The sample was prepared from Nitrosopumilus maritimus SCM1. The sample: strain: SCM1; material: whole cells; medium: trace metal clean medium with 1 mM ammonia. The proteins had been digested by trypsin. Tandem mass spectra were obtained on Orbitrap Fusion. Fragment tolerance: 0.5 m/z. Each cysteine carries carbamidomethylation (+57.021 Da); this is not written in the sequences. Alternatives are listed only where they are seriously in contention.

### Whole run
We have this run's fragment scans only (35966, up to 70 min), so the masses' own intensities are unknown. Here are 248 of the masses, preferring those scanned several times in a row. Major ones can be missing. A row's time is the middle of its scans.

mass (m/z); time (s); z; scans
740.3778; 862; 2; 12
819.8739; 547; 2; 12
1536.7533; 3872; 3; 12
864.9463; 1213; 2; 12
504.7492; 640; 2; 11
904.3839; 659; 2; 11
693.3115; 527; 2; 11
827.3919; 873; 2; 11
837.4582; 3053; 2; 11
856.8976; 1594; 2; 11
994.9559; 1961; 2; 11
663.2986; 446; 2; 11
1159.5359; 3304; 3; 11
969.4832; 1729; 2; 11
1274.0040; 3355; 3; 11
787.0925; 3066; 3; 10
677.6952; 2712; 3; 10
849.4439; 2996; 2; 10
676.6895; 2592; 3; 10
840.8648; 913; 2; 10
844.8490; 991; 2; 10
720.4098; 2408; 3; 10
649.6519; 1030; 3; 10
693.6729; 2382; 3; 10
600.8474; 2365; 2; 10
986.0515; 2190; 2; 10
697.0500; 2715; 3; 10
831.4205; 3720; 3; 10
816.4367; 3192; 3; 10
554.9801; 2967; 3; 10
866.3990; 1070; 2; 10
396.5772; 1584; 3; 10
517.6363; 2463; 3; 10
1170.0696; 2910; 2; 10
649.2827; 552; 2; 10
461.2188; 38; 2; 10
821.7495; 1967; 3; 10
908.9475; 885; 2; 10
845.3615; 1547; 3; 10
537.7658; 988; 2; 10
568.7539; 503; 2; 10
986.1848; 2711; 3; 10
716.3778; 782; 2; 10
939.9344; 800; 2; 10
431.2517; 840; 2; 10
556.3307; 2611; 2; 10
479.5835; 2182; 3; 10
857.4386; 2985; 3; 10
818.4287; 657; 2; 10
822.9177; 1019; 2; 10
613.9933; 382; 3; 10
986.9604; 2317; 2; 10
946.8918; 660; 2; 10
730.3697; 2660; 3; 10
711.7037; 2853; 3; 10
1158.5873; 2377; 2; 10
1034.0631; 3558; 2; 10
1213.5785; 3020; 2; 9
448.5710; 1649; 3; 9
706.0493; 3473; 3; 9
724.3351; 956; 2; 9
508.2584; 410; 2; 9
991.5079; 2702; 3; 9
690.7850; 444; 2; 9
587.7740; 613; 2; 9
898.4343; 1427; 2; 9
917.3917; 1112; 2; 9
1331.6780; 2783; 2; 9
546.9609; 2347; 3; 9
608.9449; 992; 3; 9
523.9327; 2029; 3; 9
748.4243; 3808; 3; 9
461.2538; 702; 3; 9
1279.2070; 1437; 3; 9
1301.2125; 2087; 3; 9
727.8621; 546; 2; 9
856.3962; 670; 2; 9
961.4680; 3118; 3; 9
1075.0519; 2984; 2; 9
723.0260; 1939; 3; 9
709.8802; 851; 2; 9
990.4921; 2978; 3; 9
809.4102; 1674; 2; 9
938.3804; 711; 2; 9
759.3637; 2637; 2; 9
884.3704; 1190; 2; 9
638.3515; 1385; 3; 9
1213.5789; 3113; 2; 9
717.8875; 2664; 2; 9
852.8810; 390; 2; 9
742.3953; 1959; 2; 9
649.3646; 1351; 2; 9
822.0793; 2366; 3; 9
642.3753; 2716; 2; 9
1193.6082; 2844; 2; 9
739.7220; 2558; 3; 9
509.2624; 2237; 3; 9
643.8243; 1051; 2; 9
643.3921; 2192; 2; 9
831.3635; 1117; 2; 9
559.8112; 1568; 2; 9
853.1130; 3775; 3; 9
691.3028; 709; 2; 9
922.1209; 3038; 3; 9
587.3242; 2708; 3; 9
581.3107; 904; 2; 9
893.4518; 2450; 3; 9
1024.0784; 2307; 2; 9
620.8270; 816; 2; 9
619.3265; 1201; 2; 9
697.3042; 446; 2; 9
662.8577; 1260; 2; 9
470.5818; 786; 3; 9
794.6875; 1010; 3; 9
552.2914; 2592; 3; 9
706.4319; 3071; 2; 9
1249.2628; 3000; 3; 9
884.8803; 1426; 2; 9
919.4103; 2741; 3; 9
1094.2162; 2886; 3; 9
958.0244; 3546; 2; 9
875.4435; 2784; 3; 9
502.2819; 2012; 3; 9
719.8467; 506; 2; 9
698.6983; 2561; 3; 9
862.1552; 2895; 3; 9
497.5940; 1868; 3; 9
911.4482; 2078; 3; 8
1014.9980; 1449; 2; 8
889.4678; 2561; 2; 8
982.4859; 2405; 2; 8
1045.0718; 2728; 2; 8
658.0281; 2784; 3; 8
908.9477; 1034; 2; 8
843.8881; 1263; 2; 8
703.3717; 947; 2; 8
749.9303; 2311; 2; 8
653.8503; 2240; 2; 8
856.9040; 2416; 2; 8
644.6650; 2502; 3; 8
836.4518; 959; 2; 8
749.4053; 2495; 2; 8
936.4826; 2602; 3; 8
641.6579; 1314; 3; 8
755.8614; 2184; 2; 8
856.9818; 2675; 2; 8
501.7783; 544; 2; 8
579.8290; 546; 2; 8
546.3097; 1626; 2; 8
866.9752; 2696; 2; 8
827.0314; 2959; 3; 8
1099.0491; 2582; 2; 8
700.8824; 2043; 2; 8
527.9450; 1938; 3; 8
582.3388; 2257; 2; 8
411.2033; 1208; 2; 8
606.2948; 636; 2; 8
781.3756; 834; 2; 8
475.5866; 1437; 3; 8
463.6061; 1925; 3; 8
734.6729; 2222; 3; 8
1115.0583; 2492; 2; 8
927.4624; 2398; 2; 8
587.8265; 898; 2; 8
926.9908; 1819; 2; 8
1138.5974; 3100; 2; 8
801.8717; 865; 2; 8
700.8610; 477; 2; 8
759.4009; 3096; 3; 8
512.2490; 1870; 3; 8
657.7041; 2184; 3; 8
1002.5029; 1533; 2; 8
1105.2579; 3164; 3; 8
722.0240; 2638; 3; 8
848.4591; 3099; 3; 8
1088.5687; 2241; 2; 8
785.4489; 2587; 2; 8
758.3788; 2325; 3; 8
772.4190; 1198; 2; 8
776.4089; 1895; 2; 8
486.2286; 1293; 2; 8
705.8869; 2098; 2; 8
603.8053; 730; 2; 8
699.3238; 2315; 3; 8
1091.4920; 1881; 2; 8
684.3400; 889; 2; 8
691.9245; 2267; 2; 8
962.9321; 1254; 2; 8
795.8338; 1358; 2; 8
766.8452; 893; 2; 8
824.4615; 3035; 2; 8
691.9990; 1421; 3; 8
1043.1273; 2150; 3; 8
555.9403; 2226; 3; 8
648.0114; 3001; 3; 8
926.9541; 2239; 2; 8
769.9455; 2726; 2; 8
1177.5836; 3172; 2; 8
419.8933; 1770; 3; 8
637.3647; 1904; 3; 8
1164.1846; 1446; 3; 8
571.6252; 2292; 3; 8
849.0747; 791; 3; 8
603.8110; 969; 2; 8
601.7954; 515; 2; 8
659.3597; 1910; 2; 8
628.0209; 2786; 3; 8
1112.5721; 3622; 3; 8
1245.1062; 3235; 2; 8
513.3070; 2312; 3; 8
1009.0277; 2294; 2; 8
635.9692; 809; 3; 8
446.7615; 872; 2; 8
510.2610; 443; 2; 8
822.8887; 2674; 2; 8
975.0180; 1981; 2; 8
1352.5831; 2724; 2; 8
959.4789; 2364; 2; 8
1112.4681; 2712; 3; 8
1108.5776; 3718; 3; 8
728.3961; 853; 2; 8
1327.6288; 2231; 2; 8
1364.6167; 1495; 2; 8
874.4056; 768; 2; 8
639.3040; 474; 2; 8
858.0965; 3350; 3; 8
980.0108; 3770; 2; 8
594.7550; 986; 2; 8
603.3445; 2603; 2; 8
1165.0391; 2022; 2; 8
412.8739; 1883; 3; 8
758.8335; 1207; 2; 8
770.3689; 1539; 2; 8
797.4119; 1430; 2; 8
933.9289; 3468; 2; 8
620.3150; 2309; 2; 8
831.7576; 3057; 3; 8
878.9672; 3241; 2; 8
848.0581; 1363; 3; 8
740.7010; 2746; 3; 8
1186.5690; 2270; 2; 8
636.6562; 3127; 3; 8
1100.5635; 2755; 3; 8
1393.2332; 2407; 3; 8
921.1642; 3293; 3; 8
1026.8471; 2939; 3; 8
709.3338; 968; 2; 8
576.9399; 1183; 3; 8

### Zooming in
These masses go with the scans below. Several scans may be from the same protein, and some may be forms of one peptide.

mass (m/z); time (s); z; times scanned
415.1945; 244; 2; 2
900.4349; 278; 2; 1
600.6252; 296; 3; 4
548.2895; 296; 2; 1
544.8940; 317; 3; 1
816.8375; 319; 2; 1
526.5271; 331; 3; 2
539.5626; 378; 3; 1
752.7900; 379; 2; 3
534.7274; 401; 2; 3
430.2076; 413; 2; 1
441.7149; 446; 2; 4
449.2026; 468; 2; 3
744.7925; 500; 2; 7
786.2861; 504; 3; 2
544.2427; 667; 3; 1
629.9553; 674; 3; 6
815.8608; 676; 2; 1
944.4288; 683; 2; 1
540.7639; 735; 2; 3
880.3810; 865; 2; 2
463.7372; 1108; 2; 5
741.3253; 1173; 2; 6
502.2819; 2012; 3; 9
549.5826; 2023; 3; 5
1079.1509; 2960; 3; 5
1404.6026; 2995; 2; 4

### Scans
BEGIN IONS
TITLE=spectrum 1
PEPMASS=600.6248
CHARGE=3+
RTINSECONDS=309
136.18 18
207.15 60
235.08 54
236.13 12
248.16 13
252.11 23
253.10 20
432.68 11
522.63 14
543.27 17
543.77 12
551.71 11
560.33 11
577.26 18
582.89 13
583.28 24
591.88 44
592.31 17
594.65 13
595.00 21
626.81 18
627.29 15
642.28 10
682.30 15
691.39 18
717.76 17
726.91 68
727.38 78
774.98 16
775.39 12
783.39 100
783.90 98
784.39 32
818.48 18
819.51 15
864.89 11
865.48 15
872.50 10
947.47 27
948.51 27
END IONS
Peptide: AYIAEHDKTEEHQTK (99%)
Ions assigned:
* 136.18 = immonium Y
* 207.15 = a2
* 235.08 = b2
* 248.16 = y2
* 577.26 = y14^3
* 595.00 = p-18^3
* 626.81 = y10^2
* 642.28 = y5
* 691.39 = y11^2
* 726.91 = y12^2
* 783.39 = y13^2
* 818.48 = b14-18^2
* 864.89 = y14^2
* 872.50 = y7

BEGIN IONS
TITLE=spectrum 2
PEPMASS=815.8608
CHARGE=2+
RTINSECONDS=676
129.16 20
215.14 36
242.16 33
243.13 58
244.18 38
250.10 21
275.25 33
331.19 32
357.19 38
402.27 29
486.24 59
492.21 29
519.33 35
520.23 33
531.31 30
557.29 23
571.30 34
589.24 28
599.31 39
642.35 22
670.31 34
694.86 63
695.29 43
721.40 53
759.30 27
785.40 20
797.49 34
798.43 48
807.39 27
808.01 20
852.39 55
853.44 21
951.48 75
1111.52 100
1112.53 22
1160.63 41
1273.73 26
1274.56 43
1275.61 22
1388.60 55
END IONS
Peptide: LENYCVMSDEDKK (99%)
Ions assigned:
* 129.16 = y1-18
* 215.14 = a2
* 243.13 = b2
* 275.25 = y2
* 357.19 = b3
* 492.21 = a4
* 519.33 = y4
* 694.86 = y11^2
* 721.40 = y6
* 759.30 = y12^2
* 852.39 = y7
* 853.44 = y7 13C
* 951.48 = y8
* 1111.52 = y9
* 1274.56 = y10
* 1275.61 = y10 13C
* 1388.60 = y11

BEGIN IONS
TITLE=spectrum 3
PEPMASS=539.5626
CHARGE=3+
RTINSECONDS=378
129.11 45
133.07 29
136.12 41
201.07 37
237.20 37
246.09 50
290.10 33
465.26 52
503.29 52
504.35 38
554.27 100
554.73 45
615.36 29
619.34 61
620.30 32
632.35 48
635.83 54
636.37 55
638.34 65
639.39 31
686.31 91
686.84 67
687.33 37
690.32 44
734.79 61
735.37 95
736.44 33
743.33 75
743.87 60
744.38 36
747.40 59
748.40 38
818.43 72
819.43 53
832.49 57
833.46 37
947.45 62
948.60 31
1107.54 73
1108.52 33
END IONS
Peptide: MNTYCEADEAERK (99%)
Ions assigned:
* 129.11 = y1-18
* 136.12 = immonium Y
* 246.09 = b2
* 503.29 = y4
* 554.27 = y9^2
* 615.36 = y5-17
* 632.35 = y5
* 635.83 = y10^2
* 686.31 = y11^2
* 743.33 = y12^2
* 747.40 = y6
* 818.43 = y7
* 947.45 = y8
* 948.60 = y8 13C
* 1107.54 = y9
* 1108.52 = y9 13C

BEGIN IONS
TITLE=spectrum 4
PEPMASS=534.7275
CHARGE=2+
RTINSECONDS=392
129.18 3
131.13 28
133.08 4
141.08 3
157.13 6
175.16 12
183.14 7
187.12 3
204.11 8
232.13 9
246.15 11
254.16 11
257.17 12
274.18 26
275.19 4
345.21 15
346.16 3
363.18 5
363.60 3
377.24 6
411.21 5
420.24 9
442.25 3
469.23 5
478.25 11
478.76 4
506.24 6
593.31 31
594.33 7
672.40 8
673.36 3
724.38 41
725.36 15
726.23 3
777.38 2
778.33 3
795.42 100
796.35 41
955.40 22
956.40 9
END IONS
Peptide: LCAMSESDR (99%)
Ions assigned:
* 157.13 = y1-18
* 175.16 = y1
* 246.15 = a2
* 257.17 = b2-17
* 274.18 = b2
* 345.21 = b3
* 377.24 = y3
* 469.23 = y8-18^2
* 478.25 = y8^2
* 506.24 = y4
* 593.31 = y5
* 594.33 = y5 13C
* 724.38 = y6
* 725.36 = y6 13C
* 777.38 = y7-18
* 778.33 = y7-17
* 795.42 = y7
* 796.35 = y7 13C
* 955.40 = y8
* 956.40 = y8 13C

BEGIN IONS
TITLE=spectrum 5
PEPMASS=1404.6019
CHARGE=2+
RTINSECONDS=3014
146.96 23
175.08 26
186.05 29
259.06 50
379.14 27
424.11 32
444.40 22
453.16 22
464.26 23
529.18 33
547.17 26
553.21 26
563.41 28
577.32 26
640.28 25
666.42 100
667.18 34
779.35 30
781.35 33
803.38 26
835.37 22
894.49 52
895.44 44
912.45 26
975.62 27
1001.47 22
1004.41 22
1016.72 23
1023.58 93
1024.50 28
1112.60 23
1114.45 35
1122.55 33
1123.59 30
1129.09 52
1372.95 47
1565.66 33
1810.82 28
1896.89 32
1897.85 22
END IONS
Peptide: LTNYCEMSDEEQDAVEDLLENYK (99%)
Ions assigned:
* 424.11 = y3
* 464.26 = a4
* 553.21 = y4
* 666.42 = y5
* 779.35 = y6
* 781.35 = b6
* 894.49 = y7
* 912.45 = b7
* 1023.58 = y8
* 1024.50 = y8 13C
* 1114.45 = b9
* 1122.55 = y9
* 1565.66 = y13
* 1896.89 = y16
* 1897.85 = y16 13C

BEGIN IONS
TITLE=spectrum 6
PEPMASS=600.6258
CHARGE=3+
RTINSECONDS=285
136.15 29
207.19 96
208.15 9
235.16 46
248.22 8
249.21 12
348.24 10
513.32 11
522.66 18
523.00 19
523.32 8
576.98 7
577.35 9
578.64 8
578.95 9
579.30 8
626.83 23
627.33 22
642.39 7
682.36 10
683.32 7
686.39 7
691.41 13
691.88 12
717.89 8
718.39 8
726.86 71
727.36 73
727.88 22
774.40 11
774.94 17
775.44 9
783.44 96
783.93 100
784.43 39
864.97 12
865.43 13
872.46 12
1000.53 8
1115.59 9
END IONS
Same precursor as scan 1 and at about the same time. The peaks in common include that scan's y5, y7, y10^2, y11^2, y12^2, y13^2, y14^2 and y14^3.
Peptide: AYIAEHDKTEEHQTK (99%)
Ions assigned:
* 136.15 = immonium Y
* 207.19 = a2
* 235.16 = b2
* 248.22 = y2
* 348.24 = b3
* 513.32 = y4
* 523.00 = y13^3
* 577.35 = y14^3
* 626.83 = y10^2
* 642.39 = y5
* 682.36 = y11-18^2
* 691.41 = y11^2
* 717.89 = y12-18^2
* 726.86 = y12^2
* 774.40 = y13-18^2
* 783.44 = y13^2
* 864.97 = y14^2
* 872.46 = y7
* 1000.53 = y8
* 1115.59 = y9

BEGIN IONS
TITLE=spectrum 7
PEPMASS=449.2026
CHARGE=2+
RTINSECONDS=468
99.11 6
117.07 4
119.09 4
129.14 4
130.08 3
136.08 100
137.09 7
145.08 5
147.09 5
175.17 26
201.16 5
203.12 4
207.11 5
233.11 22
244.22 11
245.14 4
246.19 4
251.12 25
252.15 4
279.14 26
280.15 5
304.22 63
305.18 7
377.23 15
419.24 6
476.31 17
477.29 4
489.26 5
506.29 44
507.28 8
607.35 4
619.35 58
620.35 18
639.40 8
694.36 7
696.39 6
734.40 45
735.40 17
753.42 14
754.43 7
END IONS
Peptide: YDISDER (99%)
Ions assigned:
* 175.17 = y1
* 251.12 = a2
* 279.14 = b2
* 304.22 = y2
* 419.24 = y3
* 489.26 = y4-17
* 506.29 = y4
* 507.28 = y4 13C
* 619.35 = y5
* 620.35 = y5 13C
* 734.40 = y6
* 735.40 = y6 13C

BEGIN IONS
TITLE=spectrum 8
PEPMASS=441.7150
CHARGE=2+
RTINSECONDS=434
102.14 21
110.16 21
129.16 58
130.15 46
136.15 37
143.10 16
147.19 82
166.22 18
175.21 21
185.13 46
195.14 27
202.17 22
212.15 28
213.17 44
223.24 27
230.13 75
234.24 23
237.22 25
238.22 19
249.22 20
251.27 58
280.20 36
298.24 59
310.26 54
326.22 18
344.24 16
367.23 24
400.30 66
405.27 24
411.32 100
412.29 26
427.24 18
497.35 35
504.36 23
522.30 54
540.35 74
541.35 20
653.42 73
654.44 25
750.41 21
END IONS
Peptide: DNLETYK (99%)
Ions assigned:
* 129.16 = y1-18
* 136.15 = immonium Y
* 147.19 = y1
* 202.17 = a2
* 212.15 = b2-18
* 213.17 = b2-17
* 230.13 = b2
* 310.26 = y2
* 326.22 = b3-17
* 411.32 = y3
* 412.29 = y3 13C
* 540.35 = y4
* 541.35 = y4 13C
* 653.42 = y5
* 654.44 = y5 13C
* 750.41 = y6-17

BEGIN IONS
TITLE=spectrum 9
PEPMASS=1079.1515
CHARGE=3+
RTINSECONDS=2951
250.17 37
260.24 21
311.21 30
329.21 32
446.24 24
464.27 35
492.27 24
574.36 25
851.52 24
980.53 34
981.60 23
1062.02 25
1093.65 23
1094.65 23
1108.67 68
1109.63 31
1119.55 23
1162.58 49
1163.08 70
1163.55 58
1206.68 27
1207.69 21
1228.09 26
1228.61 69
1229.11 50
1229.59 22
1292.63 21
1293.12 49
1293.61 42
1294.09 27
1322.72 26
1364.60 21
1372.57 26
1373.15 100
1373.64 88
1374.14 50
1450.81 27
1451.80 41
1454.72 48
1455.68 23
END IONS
Compared with scan 5, the neutral mass is about 427.24 Da heavier. Moved by the same mass: that scan's y3 to 851.52 (y7 here), y4 to 980.53 (y8 here), y5 to 1093.65 (y9 here), y6 to 1206.68 (y10 here), y8 to 1450.81 (y12 here).
Peptide: LTNYCEMSDEEQDAVEDLLENYKGEIK (99%)
Ions assigned:
* 260.24 = y2
* 311.21 = b3-18
* 329.21 = b3
* 446.24 = y4
* 464.27 = a4
* 492.27 = b4
* 574.36 = y5
* 851.52 = y7
* 980.53 = y8
* 981.60 = y8 13C
* 1093.65 = y9
* 1162.58 = y20^2
* 1206.68 = y10
* 1207.69 = y10 13C
* 1228.09 = y21^2
* 1292.63 = y22^2
* 1322.72 = b22-18^2
* 1372.57 = b11
* 1450.81 = y12

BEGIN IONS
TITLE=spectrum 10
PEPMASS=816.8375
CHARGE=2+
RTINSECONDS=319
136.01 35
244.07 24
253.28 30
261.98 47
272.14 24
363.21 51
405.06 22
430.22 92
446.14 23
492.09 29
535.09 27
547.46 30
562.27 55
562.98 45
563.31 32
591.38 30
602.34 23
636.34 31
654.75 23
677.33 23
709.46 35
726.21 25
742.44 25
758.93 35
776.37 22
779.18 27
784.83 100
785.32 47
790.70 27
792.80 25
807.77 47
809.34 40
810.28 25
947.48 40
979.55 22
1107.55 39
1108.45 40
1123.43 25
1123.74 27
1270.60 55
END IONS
Peptide: M[Oxidation]NTYCEADEAERK (90%)
Ions assigned:
* 136.01 = immonium Y
* 244.07 = b2-18
* 363.21 = b3
* 677.33 = y11-18^2
* 807.77 = p-18^2
* 947.48 = y8
* 1107.55 = y9
* 1270.60 = y10

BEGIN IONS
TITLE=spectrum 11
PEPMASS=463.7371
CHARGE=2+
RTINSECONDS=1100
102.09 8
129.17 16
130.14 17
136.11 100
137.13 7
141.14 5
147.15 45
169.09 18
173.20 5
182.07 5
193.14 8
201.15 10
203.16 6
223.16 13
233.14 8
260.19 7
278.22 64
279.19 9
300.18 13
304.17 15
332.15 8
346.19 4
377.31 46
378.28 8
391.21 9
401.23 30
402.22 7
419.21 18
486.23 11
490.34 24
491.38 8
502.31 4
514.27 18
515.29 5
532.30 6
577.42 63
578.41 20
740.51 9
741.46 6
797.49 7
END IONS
Peptide: EGYSLVMK (99%)
Ions assigned:
* 102.09 = a1
* 129.17 = y1-18
* 130.14 = y1-17
* 136.11 = immonium Y
* 147.15 = y1
* 169.09 = b2-18
* 260.19 = y2-18
* 278.22 = y2
* 332.15 = b3-18
* 377.31 = y3
* 378.28 = y3 13C
* 419.21 = b4-18
* 490.34 = y4
* 491.38 = y4 13C
* 532.30 = b5-18
* 577.42 = y5
* 578.41 = y5 13C
* 740.51 = y6
* 741.46 = y6 13C
* 797.49 = y7

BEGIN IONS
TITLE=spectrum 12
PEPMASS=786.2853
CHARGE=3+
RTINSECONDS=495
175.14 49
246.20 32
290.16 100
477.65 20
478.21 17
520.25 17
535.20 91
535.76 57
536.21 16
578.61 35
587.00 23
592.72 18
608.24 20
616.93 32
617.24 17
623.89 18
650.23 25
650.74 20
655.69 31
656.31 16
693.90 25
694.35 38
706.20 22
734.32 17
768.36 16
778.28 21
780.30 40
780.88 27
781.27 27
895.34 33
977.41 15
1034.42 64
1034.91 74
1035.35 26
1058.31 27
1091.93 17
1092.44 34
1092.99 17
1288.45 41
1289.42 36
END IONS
Peptide: YDDDDRYDDDDRYDDDDR (99%)
Ions assigned:
* 175.14 = y1
* 290.16 = y2
* 477.65 = y7^2
* 520.25 = y4
* 535.20 = y8^2
* 587.00 = b9^2
* 592.72 = y9^2
* 616.93 = y14^3
* 650.23 = y10^2
* 655.69 = y15^3
* 693.90 = y16^3 or b11-17^2
* 1034.42 = b16^2
* 1058.31 = b8
* 1091.93 = b17^2
* 1288.45 = b10
* 1289.42 = b10 13C

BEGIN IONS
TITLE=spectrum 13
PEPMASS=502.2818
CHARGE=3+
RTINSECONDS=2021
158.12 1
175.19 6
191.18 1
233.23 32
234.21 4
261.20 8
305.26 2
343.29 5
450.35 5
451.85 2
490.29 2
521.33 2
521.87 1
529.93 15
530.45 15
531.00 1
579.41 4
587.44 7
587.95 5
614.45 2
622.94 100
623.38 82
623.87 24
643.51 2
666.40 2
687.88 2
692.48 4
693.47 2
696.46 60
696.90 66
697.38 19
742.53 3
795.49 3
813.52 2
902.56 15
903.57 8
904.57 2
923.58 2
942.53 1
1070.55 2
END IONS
Peptide: LFADRPILEQFR (99%)
Ions assigned:
* 175.19 = y1
* 233.23 = a2
* 261.20 = b2
* 450.35 = y3
* 451.85 = y7^2
* 529.93 = y8^2
* 579.41 = y4
* 587.44 = y9^2
* 622.94 = y10^2
* 692.48 = y5
* 693.47 = y5 13C
* 696.46 = y11^2
* 795.49 = b7-18
* 813.52 = b7
* 902.56 = y7
* 903.57 = y7 13C

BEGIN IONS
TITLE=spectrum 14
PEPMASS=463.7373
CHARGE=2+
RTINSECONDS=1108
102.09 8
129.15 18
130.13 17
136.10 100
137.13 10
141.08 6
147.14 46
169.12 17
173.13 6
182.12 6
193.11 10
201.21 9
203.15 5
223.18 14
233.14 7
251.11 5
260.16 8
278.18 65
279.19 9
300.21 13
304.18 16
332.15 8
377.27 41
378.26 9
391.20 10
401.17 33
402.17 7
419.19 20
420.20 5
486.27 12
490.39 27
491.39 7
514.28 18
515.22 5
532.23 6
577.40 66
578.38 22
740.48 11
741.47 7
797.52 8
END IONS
The same precursor as scan 11 and at about the same time. Shared peaks include scan 11's y1, y2, y3, y4, y5, y6 and y7.
Peptide: EGYSLVMK (99%)
Ions assigned:
* 102.09 = a1
* 129.15 = y1-18
* 136.10 = immonium Y
* 147.14 = y1
* 169.12 = b2-18
* 260.16 = y2-18
* 278.18 = y2
* 332.15 = b3-18
* 377.27 = y3
* 378.26 = y3 13C
* 419.19 = b4-18
* 490.39 = y4
* 491.39 = y4 13C
* 532.23 = b5-18
* 577.40 = y5
* 578.38 = y5 13C
* 740.48 = y6
* 797.52 = y7

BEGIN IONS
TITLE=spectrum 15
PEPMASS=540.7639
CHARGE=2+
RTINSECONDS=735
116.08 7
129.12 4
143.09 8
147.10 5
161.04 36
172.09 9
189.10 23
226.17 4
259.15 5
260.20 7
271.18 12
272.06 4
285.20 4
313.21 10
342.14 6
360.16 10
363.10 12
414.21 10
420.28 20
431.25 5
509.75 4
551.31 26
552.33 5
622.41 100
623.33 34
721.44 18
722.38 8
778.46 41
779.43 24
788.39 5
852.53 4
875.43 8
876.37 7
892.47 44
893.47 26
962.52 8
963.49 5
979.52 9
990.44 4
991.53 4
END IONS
Peptide: TSNGVAMCLK (99%)
Ions assigned:
* 129.12 = y1-18
* 147.10 = y1
* 161.04 = a2
* 172.09 = b2-17
* 189.10 = b2
* 260.20 = y2
* 285.20 = b3-18
* 342.14 = b4-18
* 360.16 = b4
* 420.28 = y3
* 431.25 = a5
* 551.31 = y4
* 552.33 = y4 13C
* 622.41 = y5
* 623.33 = y5 13C
* 721.44 = y6
* 722.38 = y6 13C
* 778.46 = y7
* 779.43 = y7 13C
* 875.43 = y8-17
* 892.47 = y8
* 893.47 = y8 13C
* 962.52 = y9-17
* 963.49 = y9-17 13C
* 979.52 = y9

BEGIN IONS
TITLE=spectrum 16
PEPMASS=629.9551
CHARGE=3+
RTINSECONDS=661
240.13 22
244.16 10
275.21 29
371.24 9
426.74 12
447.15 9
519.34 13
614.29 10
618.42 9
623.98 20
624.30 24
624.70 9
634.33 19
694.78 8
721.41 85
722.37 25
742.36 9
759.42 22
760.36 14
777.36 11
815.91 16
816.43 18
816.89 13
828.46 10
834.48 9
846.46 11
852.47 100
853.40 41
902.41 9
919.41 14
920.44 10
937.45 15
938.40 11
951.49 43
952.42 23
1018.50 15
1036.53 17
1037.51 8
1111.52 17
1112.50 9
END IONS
Against scan 2, this peptide measures about 257.14 Da heavier. Shared peaks include scan 2's y2, y4, y6, y7, y8, y9 and y11^2. Moved by the same mass: scan 2's b3 to 614.29 (b5 here).
Peptide: EKLENYCVMSDEDKK (99%)
Ions assigned:
* 240.13 = b2-18
* 275.21 = y2
* 371.24 = b3
* 426.74 = y7^2
* 519.34 = y4
* 614.29 = b5
* 624.30 = p-18^3
* 634.33 = y5
* 694.78 = y11^2
* 721.41 = y6
* 722.37 = y6 13C
* 759.42 = b6-18 or y12^2
* 777.36 = b6
* 815.91 = y13^2
* 852.47 = y7
* 853.40 = y7 13C
* 919.41 = b7-18
* 920.44 = b7-18 13C
* 937.45 = b7
* 951.49 = y8
* 952.42 = y8 13C
* 1018.50 = b8-18
* 1036.53 = b8
* 1037.51 = b8 13C
* 1111.52 = y9
* 1112.50 = y9 13C

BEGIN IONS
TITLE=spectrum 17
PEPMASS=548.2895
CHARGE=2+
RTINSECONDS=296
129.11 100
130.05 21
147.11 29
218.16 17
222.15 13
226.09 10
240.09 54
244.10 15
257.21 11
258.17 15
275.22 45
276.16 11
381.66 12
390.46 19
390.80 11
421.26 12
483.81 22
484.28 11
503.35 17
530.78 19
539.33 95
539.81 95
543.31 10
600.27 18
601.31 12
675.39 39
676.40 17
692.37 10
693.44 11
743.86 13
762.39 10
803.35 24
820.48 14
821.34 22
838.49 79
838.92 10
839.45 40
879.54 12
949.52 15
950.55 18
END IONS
Peptide: EKYGDLDKK (99%)
Ions assigned:
* 129.11 = y1-18
* 147.11 = y1
* 240.09 = b2-18 or b4^2
* 257.21 = y2-18
* 258.17 = b2
* 275.22 = y2
* 421.26 = b3
* 483.81 = y8^2
* 503.35 = y4
* 539.33 = p-18^2
* 675.39 = y6
* 676.40 = y6 13C
* 803.35 = b7-18
* 820.48 = y7-18
* 821.34 = b7
* 838.49 = y7
* 949.52 = b8

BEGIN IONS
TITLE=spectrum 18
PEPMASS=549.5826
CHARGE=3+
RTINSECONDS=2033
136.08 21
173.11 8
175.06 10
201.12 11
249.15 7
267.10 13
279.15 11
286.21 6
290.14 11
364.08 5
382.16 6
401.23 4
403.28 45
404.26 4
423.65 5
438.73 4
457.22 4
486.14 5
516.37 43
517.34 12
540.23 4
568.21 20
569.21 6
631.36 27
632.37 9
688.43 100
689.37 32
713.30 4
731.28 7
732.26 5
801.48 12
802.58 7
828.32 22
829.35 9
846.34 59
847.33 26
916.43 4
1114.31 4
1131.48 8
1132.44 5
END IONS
Peptide: EHDGEYDLGDLLDR (99%)
Ions assigned:
* 136.08 = immonium Y
* 175.06 = y1
* 249.15 = b2-18
* 267.10 = b2
* 290.14 = y2
* 364.08 = b3-18
* 382.16 = b3
* 401.23 = y7^2
* 403.28 = y3
* 404.26 = y3 13C
* 423.65 = b7^2
* 516.37 = y4
* 517.34 = y4 13C
* 568.21 = b5
* 569.21 = b5 13C
* 631.36 = y5
* 632.37 = y5 13C
* 688.43 = y6
* 689.37 = y6 13C
* 713.30 = b6-18
* 731.28 = b6
* 801.48 = y7
* 802.58 = y7 13C
* 828.32 = b7-18
* 829.35 = b7-18 13C
* 846.34 = b7
* 847.33 = b7 13C
* 916.43 = y8
* 1131.48 = b10
* 1132.44 = b10 13C

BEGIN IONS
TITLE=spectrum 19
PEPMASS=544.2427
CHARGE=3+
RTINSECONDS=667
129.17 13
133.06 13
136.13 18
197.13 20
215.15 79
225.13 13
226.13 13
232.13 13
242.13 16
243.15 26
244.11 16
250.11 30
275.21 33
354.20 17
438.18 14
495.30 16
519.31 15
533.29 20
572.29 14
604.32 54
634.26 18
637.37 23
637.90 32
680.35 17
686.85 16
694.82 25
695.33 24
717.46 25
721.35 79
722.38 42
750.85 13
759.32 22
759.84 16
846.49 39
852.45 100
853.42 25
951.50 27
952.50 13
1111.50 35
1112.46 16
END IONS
Same neutral mass as scan 2, in a different charge state and at about the same time. Shared peaks include scan 2's y2, y4, y6, y7, y8, y9, y11^2 and y12^2.
Peptide: LENYCVMSDEDKK (99%)
Ions assigned:
* 136.13 = immonium Y
* 215.15 = a2
* 225.13 = b2-18
* 243.15 = b2
* 275.21 = y2
* 519.31 = y4
* 634.26 = y5
* 637.90 = y10^2
* 680.35 = b5
* 694.82 = y11^2
* 721.35 = y6
* 722.38 = y6 13C
* 759.32 = y12^2
* 852.45 = y7
* 853.42 = y7 13C
* 951.50 = y8
* 952.50 = y8 13C
* 1111.50 = y9

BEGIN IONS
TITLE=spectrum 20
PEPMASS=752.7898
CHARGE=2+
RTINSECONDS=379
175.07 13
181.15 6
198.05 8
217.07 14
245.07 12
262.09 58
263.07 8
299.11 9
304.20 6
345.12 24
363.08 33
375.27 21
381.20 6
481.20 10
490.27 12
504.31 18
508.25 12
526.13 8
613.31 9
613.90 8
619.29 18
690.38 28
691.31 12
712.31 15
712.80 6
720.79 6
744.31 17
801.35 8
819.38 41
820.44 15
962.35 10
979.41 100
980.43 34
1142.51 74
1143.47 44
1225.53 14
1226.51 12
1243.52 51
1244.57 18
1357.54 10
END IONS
Against scan 10, this peptide measures about 128.10 Da lighter. The peaks in common include that scan's b3. Shifted by that mass: scan 10's y8 to 819.38 (y7 here), y9 to 979.41 (y8 here), y10 to 1142.51 (y9 here).
Peptide: M[Oxidation]NTYCEADEAER (99%)
Ions assigned:
* 175.07 = y1
* 245.07 = b2-17
* 262.09 = b2
* 304.20 = y2
* 345.12 = b3-18
* 363.08 = b3
* 375.27 = y3
* 481.20 = y8-18^2
* 490.27 = y8^2
* 504.31 = y4
* 508.25 = b4-18
* 526.13 = b4
* 613.31 = y10-18^2
* 619.29 = y5
* 690.38 = y6
* 691.31 = y6 13C
* 801.35 = y7-18
* 819.38 = y7
* 820.44 = y7 13C
* 962.35 = y8-17
* 979.41 = y8
* 980.43 = y8 13C
* 1142.51 = y9
* 1143.47 = y9 13C
* 1225.53 = y10-18
* 1243.52 = y10
* 1244.57 = y10 13C
* 1357.54 = y11

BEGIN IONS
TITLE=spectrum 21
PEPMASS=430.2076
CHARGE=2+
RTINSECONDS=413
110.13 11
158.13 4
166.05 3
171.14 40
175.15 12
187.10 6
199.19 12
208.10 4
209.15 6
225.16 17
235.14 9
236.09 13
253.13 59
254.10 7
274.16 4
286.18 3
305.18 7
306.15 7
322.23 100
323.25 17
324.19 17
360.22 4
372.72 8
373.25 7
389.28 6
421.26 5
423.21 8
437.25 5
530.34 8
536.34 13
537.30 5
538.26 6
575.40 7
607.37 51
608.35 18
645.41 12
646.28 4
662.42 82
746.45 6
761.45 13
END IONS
Peptide: DHAVDFR (99%)
Ions assigned:
* 110.13 = immonium H
* 158.13 = y1-17
* 175.15 = y1
* 225.16 = a2
* 235.14 = b2-18
* 236.09 = b2-17
* 253.13 = b2
* 305.18 = y2-17
* 306.15 = b3-18
* 322.23 = y2
* 324.19 = b3
* 372.72 = y6^2
* 421.26 = p-18^2
* 423.21 = b4
* 437.25 = y3
* 536.34 = y4
* 537.30 = y4 13C
* 538.26 = b5
* 607.37 = y5
* 608.35 = y5 13C

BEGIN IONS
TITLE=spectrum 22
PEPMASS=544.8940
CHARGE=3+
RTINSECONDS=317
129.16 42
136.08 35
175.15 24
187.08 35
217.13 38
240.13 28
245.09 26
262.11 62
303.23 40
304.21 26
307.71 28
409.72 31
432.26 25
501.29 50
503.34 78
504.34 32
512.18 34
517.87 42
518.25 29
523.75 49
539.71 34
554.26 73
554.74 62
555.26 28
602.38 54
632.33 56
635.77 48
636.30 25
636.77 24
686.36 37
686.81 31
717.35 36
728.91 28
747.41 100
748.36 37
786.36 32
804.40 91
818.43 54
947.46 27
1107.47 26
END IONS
Relative to scan 3, the neutral mass is about 15.99 Da heavier. Recurring here: scan 3's y5, y6, y7, y8, y9, y9^2, y10^2 and y11^2. Shifted by that mass: that scan's b2 to 262.11.
Peptide: M[Oxidation]NTYCEADEAERK (99%)
Ions assigned:
* 129.16 = y1-18
* 136.08 = immonium Y
* 245.09 = b2-17
* 262.11 = b2
* 303.23 = y2
* 409.72 = y7^2
* 432.26 = y3
* 501.29 = b8^2
* 503.34 = y4
* 504.34 = y4 13C
* 554.26 = y9^2
* 632.33 = y5
* 635.77 = y10^2
* 686.36 = y11^2
* 747.41 = y6
* 748.36 = y6 13C
* 818.43 = y7
* 947.46 = y8
* 1107.47 = y9

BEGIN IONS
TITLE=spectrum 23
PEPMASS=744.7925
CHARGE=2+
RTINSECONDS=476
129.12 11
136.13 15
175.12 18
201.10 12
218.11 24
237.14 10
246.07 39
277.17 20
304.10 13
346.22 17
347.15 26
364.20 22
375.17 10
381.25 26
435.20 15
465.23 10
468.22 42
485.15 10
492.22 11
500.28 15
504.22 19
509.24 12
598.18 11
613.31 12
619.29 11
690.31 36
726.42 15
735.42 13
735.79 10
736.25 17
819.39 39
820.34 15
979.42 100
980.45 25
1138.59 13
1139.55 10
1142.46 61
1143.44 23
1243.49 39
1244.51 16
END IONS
Relative to scan 20, the neutral mass is about 15.99 Da lighter. Recurring here: that scan's y3, y4, y5, y6, y7, y8, y9 and y10. Shifted by that mass: scan 20's b2 to 246.07, b3 to 347.15.
Peptide: MNTYCEADEAER (99%)
Ions assigned:
* 136.13 = immonium Y
* 175.12 = y1
* 218.11 = a2
* 246.07 = b2
* 304.10 = y2
* 347.15 = b3
* 375.17 = y3
* 492.22 = b4-18
* 504.22 = y4
* 613.31 = y10-18^2
* 619.29 = y5
* 690.31 = y6
* 735.79 = p-18^2
* 819.39 = y7
* 820.34 = y7 13C
* 979.42 = y8
* 980.45 = y8 13C
* 1142.46 = y9
* 1143.44 = y9 13C
* 1243.49 = y10
* 1244.51 = y10 13C

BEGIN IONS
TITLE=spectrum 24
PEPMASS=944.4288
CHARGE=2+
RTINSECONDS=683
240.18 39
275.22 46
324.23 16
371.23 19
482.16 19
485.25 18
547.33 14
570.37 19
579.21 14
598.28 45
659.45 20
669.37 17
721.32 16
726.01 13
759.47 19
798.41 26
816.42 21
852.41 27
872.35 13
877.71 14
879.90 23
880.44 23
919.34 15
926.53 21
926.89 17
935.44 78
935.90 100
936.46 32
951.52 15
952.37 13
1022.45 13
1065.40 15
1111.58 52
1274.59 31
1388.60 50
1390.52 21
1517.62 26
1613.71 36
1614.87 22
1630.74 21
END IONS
Same neutral mass as scan 16, at another charge and at about the same time. Shared peaks include that scan's b3, y2, y6, y7, y8 and y9.
Peptide: EKLENYCVMSDEDKK (99%)
Ions assigned:
* 240.18 = b2-18
* 275.22 = y2
* 371.23 = b3
* 482.16 = b4-18
* 547.33 = y9-18^2
* 721.32 = y6
* 759.47 = b6-18 or y12^2
* 852.41 = y7
* 879.90 = y14^2
* 919.34 = b7-18
* 935.90 = p-18^2
* 951.52 = y8
* 1111.58 = y9
* 1274.59 = y10
* 1388.60 = y11
* 1517.62 = y12
* 1613.71 = b13
* 1614.87 = b13 13C
* 1630.74 = y13

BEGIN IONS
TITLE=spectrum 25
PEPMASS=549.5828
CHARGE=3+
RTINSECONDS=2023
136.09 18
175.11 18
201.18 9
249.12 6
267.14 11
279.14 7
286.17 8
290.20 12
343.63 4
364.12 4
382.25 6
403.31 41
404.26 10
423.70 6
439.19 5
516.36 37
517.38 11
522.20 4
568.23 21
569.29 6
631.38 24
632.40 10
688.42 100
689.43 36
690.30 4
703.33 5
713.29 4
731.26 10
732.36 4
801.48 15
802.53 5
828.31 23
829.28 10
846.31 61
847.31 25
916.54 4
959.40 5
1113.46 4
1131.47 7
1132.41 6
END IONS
Same precursor as scan 18 and at about the same time. Recurring here: scan 18's y1, y2, y3, y4, y5, y6, y7 and y8.
Peptide: EHDGEYDLGDLLDR (99%)
Ions assigned:
* 136.09 = immonium Y
* 175.11 = y1
* 249.12 = b2-18
* 267.14 = b2
* 290.20 = y2
* 364.12 = b3-18
* 382.25 = b3
* 403.31 = y3
* 404.26 = y3 13C
* 423.70 = b7^2
* 439.19 = b4
* 516.36 = y4
* 517.38 = y4 13C
* 568.23 = b5
* 569.29 = b5 13C
* 631.38 = y5
* 632.40 = y5 13C
* 688.42 = y6
* 689.43 = y6 13C
* 703.33 = a6
* 713.29 = b6-18
* 731.26 = b6
* 732.36 = b6 13C
* 801.48 = y7
* 802.53 = y7 13C
* 828.31 = b7-18
* 829.28 = b7-18 13C
* 846.31 = b7
* 847.31 = b7 13C
* 916.54 = y8
* 959.40 = b8
* 1113.46 = b10-18
* 1131.47 = b10
* 1132.41 = b10 13C

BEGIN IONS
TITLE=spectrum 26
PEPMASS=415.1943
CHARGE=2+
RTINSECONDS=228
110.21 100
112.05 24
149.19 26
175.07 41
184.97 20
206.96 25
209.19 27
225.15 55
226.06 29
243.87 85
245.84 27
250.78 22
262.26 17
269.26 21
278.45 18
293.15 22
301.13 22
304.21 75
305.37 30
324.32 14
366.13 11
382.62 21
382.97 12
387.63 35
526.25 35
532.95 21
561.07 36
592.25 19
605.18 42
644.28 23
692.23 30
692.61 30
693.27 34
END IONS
Peptide: HSVSDER (99%)
Ions assigned:
* 175.07 = y1
* 206.96 = b2-18
* 225.15 = b2
* 304.21 = y2
* 324.32 = b3
* 526.25 = b5
* 605.18 = y5
* 692.61 = y6

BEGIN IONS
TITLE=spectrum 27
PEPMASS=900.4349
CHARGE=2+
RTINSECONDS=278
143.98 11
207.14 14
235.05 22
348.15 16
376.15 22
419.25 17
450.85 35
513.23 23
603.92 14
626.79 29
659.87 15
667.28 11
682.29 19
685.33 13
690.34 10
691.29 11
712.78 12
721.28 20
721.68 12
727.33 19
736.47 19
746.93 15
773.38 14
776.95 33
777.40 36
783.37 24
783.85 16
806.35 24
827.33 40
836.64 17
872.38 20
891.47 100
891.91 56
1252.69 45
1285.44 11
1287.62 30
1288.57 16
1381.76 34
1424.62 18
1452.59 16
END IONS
Same neutral mass as scan 6, at another charge and at about the same time. Shared peaks include that scan's b2, b3, y4, y7, y10^2, y11^2, y12^2 and y13^2.
Peptide: AYIAEHDKTEEHQTK (99%)
Ions assigned:
* 207.14 = a2
* 235.05 = b2
* 348.15 = b3
* 376.15 = y3
* 419.25 = b4
* 513.23 = y4
* 626.79 = y10^2
* 667.28 = b6-18
* 682.29 = y11-18^2
* 685.33 = b6
* 691.29 = y11^2
* 712.78 = b12^2
* 727.33 = y12^2
* 776.95 = b13^2
* 783.37 = y13^2
* 827.33 = b14^2
* 872.38 = y7
* 891.47 = p-18^2
* 1252.69 = y10
* 1287.62 = b11
* 1288.57 = b11 13C
* 1381.76 = y11
* 1424.62 = b12
* 1452.59 = y12

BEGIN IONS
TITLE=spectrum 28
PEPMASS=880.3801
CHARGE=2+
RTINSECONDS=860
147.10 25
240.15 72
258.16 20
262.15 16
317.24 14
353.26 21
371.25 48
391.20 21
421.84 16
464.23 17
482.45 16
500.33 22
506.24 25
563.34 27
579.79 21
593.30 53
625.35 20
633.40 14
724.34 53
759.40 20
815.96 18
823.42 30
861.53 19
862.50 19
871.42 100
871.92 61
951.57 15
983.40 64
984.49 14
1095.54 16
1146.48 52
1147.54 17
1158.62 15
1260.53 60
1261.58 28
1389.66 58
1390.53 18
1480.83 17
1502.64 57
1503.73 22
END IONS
Relative to scan 24, the neutral mass is about 128.10 Da lighter. Recurring here: that scan's b3. Moved by the same mass: scan 24's y2 to 147.10 (y1 here), y6 to 593.30 (y5 here), y7 to 724.34 (y6 here), y8 to 823.42 (y7 here), y9 to 983.40 (y8 here).
Peptide: EKLENYCVMSDEDK (99%)
Ions assigned:
* 147.10 = y1
* 240.15 = b2-18
* 258.16 = b2
* 262.15 = y2
* 353.26 = b3-18
* 371.25 = b3
* 391.20 = y3
* 500.33 = b4
* 506.24 = y4
* 593.30 = y5
* 724.34 = y6
* 759.40 = b6-18
* 815.96 = y13^2
* 823.42 = y7
* 871.42 = p-18^2
* 983.40 = y8
* 984.49 = y8 13C
* 1146.48 = y9
* 1147.54 = y9 13C
* 1260.53 = y10
* 1261.58 = y10 13C
* 1389.66 = y11
* 1390.53 = y11 13C
* 1502.64 = y12
* 1503.73 = y12 13C

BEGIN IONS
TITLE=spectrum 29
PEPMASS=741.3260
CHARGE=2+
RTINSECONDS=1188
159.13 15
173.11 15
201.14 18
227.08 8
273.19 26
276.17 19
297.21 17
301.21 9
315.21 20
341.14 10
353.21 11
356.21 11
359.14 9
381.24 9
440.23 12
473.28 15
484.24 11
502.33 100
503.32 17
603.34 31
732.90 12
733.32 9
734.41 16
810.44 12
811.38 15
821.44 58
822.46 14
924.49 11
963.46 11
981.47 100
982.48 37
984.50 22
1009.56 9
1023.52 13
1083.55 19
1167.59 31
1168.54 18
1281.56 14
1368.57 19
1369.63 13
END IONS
Peptide: ISNWCSMTPEEK (99%)
Ions assigned:
* 159.13 = immonium W
* 173.11 = a2
* 201.14 = b2
* 276.17 = y2
* 297.21 = b3-18
* 315.21 = b3
* 473.28 = a4
* 484.24 = b4-17 or y4-18
* 502.33 = y4
* 503.32 = y4 13C
* 603.34 = y5
* 734.41 = y6
* 821.44 = y7
* 822.46 = y7 13C
* 963.46 = b8-17 or y8-18
* 981.47 = y8
* 982.48 = y8 13C
* 1167.59 = y9
* 1168.54 = y9 13C
* 1281.56 = y10
* 1368.57 = y11
* 1369.63 = y11 13C

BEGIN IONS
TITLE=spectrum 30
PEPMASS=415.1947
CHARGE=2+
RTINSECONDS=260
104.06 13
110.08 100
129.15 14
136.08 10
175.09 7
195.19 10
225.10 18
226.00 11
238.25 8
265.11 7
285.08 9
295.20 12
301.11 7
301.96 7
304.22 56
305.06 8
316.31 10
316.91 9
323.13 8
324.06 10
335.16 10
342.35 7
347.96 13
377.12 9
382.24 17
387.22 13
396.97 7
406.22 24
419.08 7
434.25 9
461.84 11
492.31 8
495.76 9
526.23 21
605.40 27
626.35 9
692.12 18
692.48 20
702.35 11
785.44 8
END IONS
The same precursor as scan 26. Shared peaks include scan 26's b2, b3, b5, y1, y2, y5 and y6.
Peptide: HSVSDER (99%)
Ions assigned:
* 175.09 = y1
* 225.10 = b2
* 304.22 = y2
* 324.06 = b3
* 406.22 = p-18^2
* 419.08 = y3
* 526.23 = b5
* 605.40 = y5
* 692.48 = y6

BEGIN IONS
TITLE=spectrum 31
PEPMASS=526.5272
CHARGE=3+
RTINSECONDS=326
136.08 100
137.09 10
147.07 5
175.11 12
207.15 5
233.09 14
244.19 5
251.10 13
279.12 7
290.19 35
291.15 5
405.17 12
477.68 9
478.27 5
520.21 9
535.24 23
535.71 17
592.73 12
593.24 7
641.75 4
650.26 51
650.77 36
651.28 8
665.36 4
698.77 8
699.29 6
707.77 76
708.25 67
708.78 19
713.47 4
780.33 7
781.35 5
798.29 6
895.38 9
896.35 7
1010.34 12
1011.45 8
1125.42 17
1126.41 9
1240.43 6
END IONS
Against scan 12, this peptide measures about 779.27 Da lighter. Shared peaks include scan 12's y1, y2, y4, y7^2, y8^2, y9^2 and y10^2. Moved by the same mass: scan 12's b8 to 279.12 (b2 here).
Peptide: YDDDDRYDDDDR (99%)
Ions assigned:
* 136.08 = immonium Y
* 175.11 = y1
* 251.10 = a2
* 279.12 = b2
* 290.19 = y2
* 405.17 = y3
* 477.68 = y7^2
* 520.21 = y4
* 535.24 = y8^2
* 592.73 = y9^2
* 650.26 = y10^2
* 698.77 = y11-18^2
* 707.77 = y11^2
* 780.33 = b6
* 798.29 = y6

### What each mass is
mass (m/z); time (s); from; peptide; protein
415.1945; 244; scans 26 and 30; HSVSDER; Periplasmic ligand-binding sensor protein (A9A475)
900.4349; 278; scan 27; AYIAEHDKTEEHQTK; Periplasmic ligand-binding sensor protein (A9A475)
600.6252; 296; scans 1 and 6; AYIAEHDKTEEHQTK; Periplasmic ligand-binding sensor protein (A9A475)
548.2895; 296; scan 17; EKYGDLDKK; Periplasmic ligand-binding sensor protein (A9A475)
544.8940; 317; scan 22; M[Oxidation]NTYCEADEAERK; Periplasmic ligand-binding sensor protein (A9A475)
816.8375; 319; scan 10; M[Oxidation]NTYCEADEAERK; Periplasmic ligand-binding sensor protein (A9A475)
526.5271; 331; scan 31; YDDDDRYDDDDR; Periplasmic ligand-binding sensor protein (A9A475)
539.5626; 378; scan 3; MNTYCEADEAERK; Periplasmic ligand-binding sensor protein (A9A475)
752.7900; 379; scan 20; M[Oxidation]NTYCEADEAER; Periplasmic ligand-binding sensor protein (A9A475)
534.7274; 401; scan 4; LCAMSESDR; Periplasmic ligand-binding sensor protein (A9A475)
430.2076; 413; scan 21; DHAVDFR; Periplasmic ligand-binding sensor protein (A9A475)
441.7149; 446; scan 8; DNLETYK; Periplasmic ligand-binding sensor protein (A9A475)
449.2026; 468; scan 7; YDISDER; Periplasmic ligand-binding sensor protein (A9A475)
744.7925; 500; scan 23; MNTYCEADEAER; Periplasmic ligand-binding sensor protein (A9A475)
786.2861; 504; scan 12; YDDDDRYDDDDRYDDDDR; Periplasmic ligand-binding sensor protein (A9A475)
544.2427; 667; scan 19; LENYCVMSDEDKK; Periplasmic ligand-binding sensor protein (A9A475)
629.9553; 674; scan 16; EKLENYCVMSDEDKK; Periplasmic ligand-binding sensor protein (A9A475)
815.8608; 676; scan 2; LENYCVMSDEDKK; Periplasmic ligand-binding sensor protein (A9A475)
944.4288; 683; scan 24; EKLENYCVMSDEDKK; Periplasmic ligand-binding sensor protein (A9A475)
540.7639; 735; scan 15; TSNGVAMCLK; Periplasmic ligand-binding sensor protein (A9A475)
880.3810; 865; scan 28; EKLENYCVMSDEDK; Periplasmic ligand-binding sensor protein (A9A475)
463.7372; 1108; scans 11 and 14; EGYSLVMK; Periplasmic ligand-binding sensor protein (A9A475)
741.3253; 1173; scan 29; ISNWCSMTPEEK; Periplasmic ligand-binding sensor protein (A9A475)
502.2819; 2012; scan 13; LFADRPILEQFR; Periplasmic ligand-binding sensor protein (A9A475)
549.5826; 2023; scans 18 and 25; EHDGEYDLGDLLDR; Periplasmic ligand-binding sensor protein (A9A475)
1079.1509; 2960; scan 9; LTNYCEMSDEEQDAVEDLLENYKGEIK; Periplasmic ligand-binding sensor protein (A9A475)
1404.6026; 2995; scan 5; LTNYCEMSDEEQDAVEDLLENYK; Periplasmic ligand-binding sensor protein (A9A475)

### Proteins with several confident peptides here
- Scans 1, 2, 3, 4, 5, 6, 7, 8, 9, 10, 11, 12, 13, 14, 15, 16, 17, 18, 19, 20, 21, 22, 23, 24, 25, 26, 27, 28, 29, 30 and 31: 21 peptides of Periplasmic ligand-binding sensor protein (Nmar_0363, A9A475). These scans cover residues 37-54, 151-164, 176-187, 190-216, 229-278, 283-289, 308-316, 329-340, 379-385, 395-403, 420-426 and 494-511 of its 528 residues.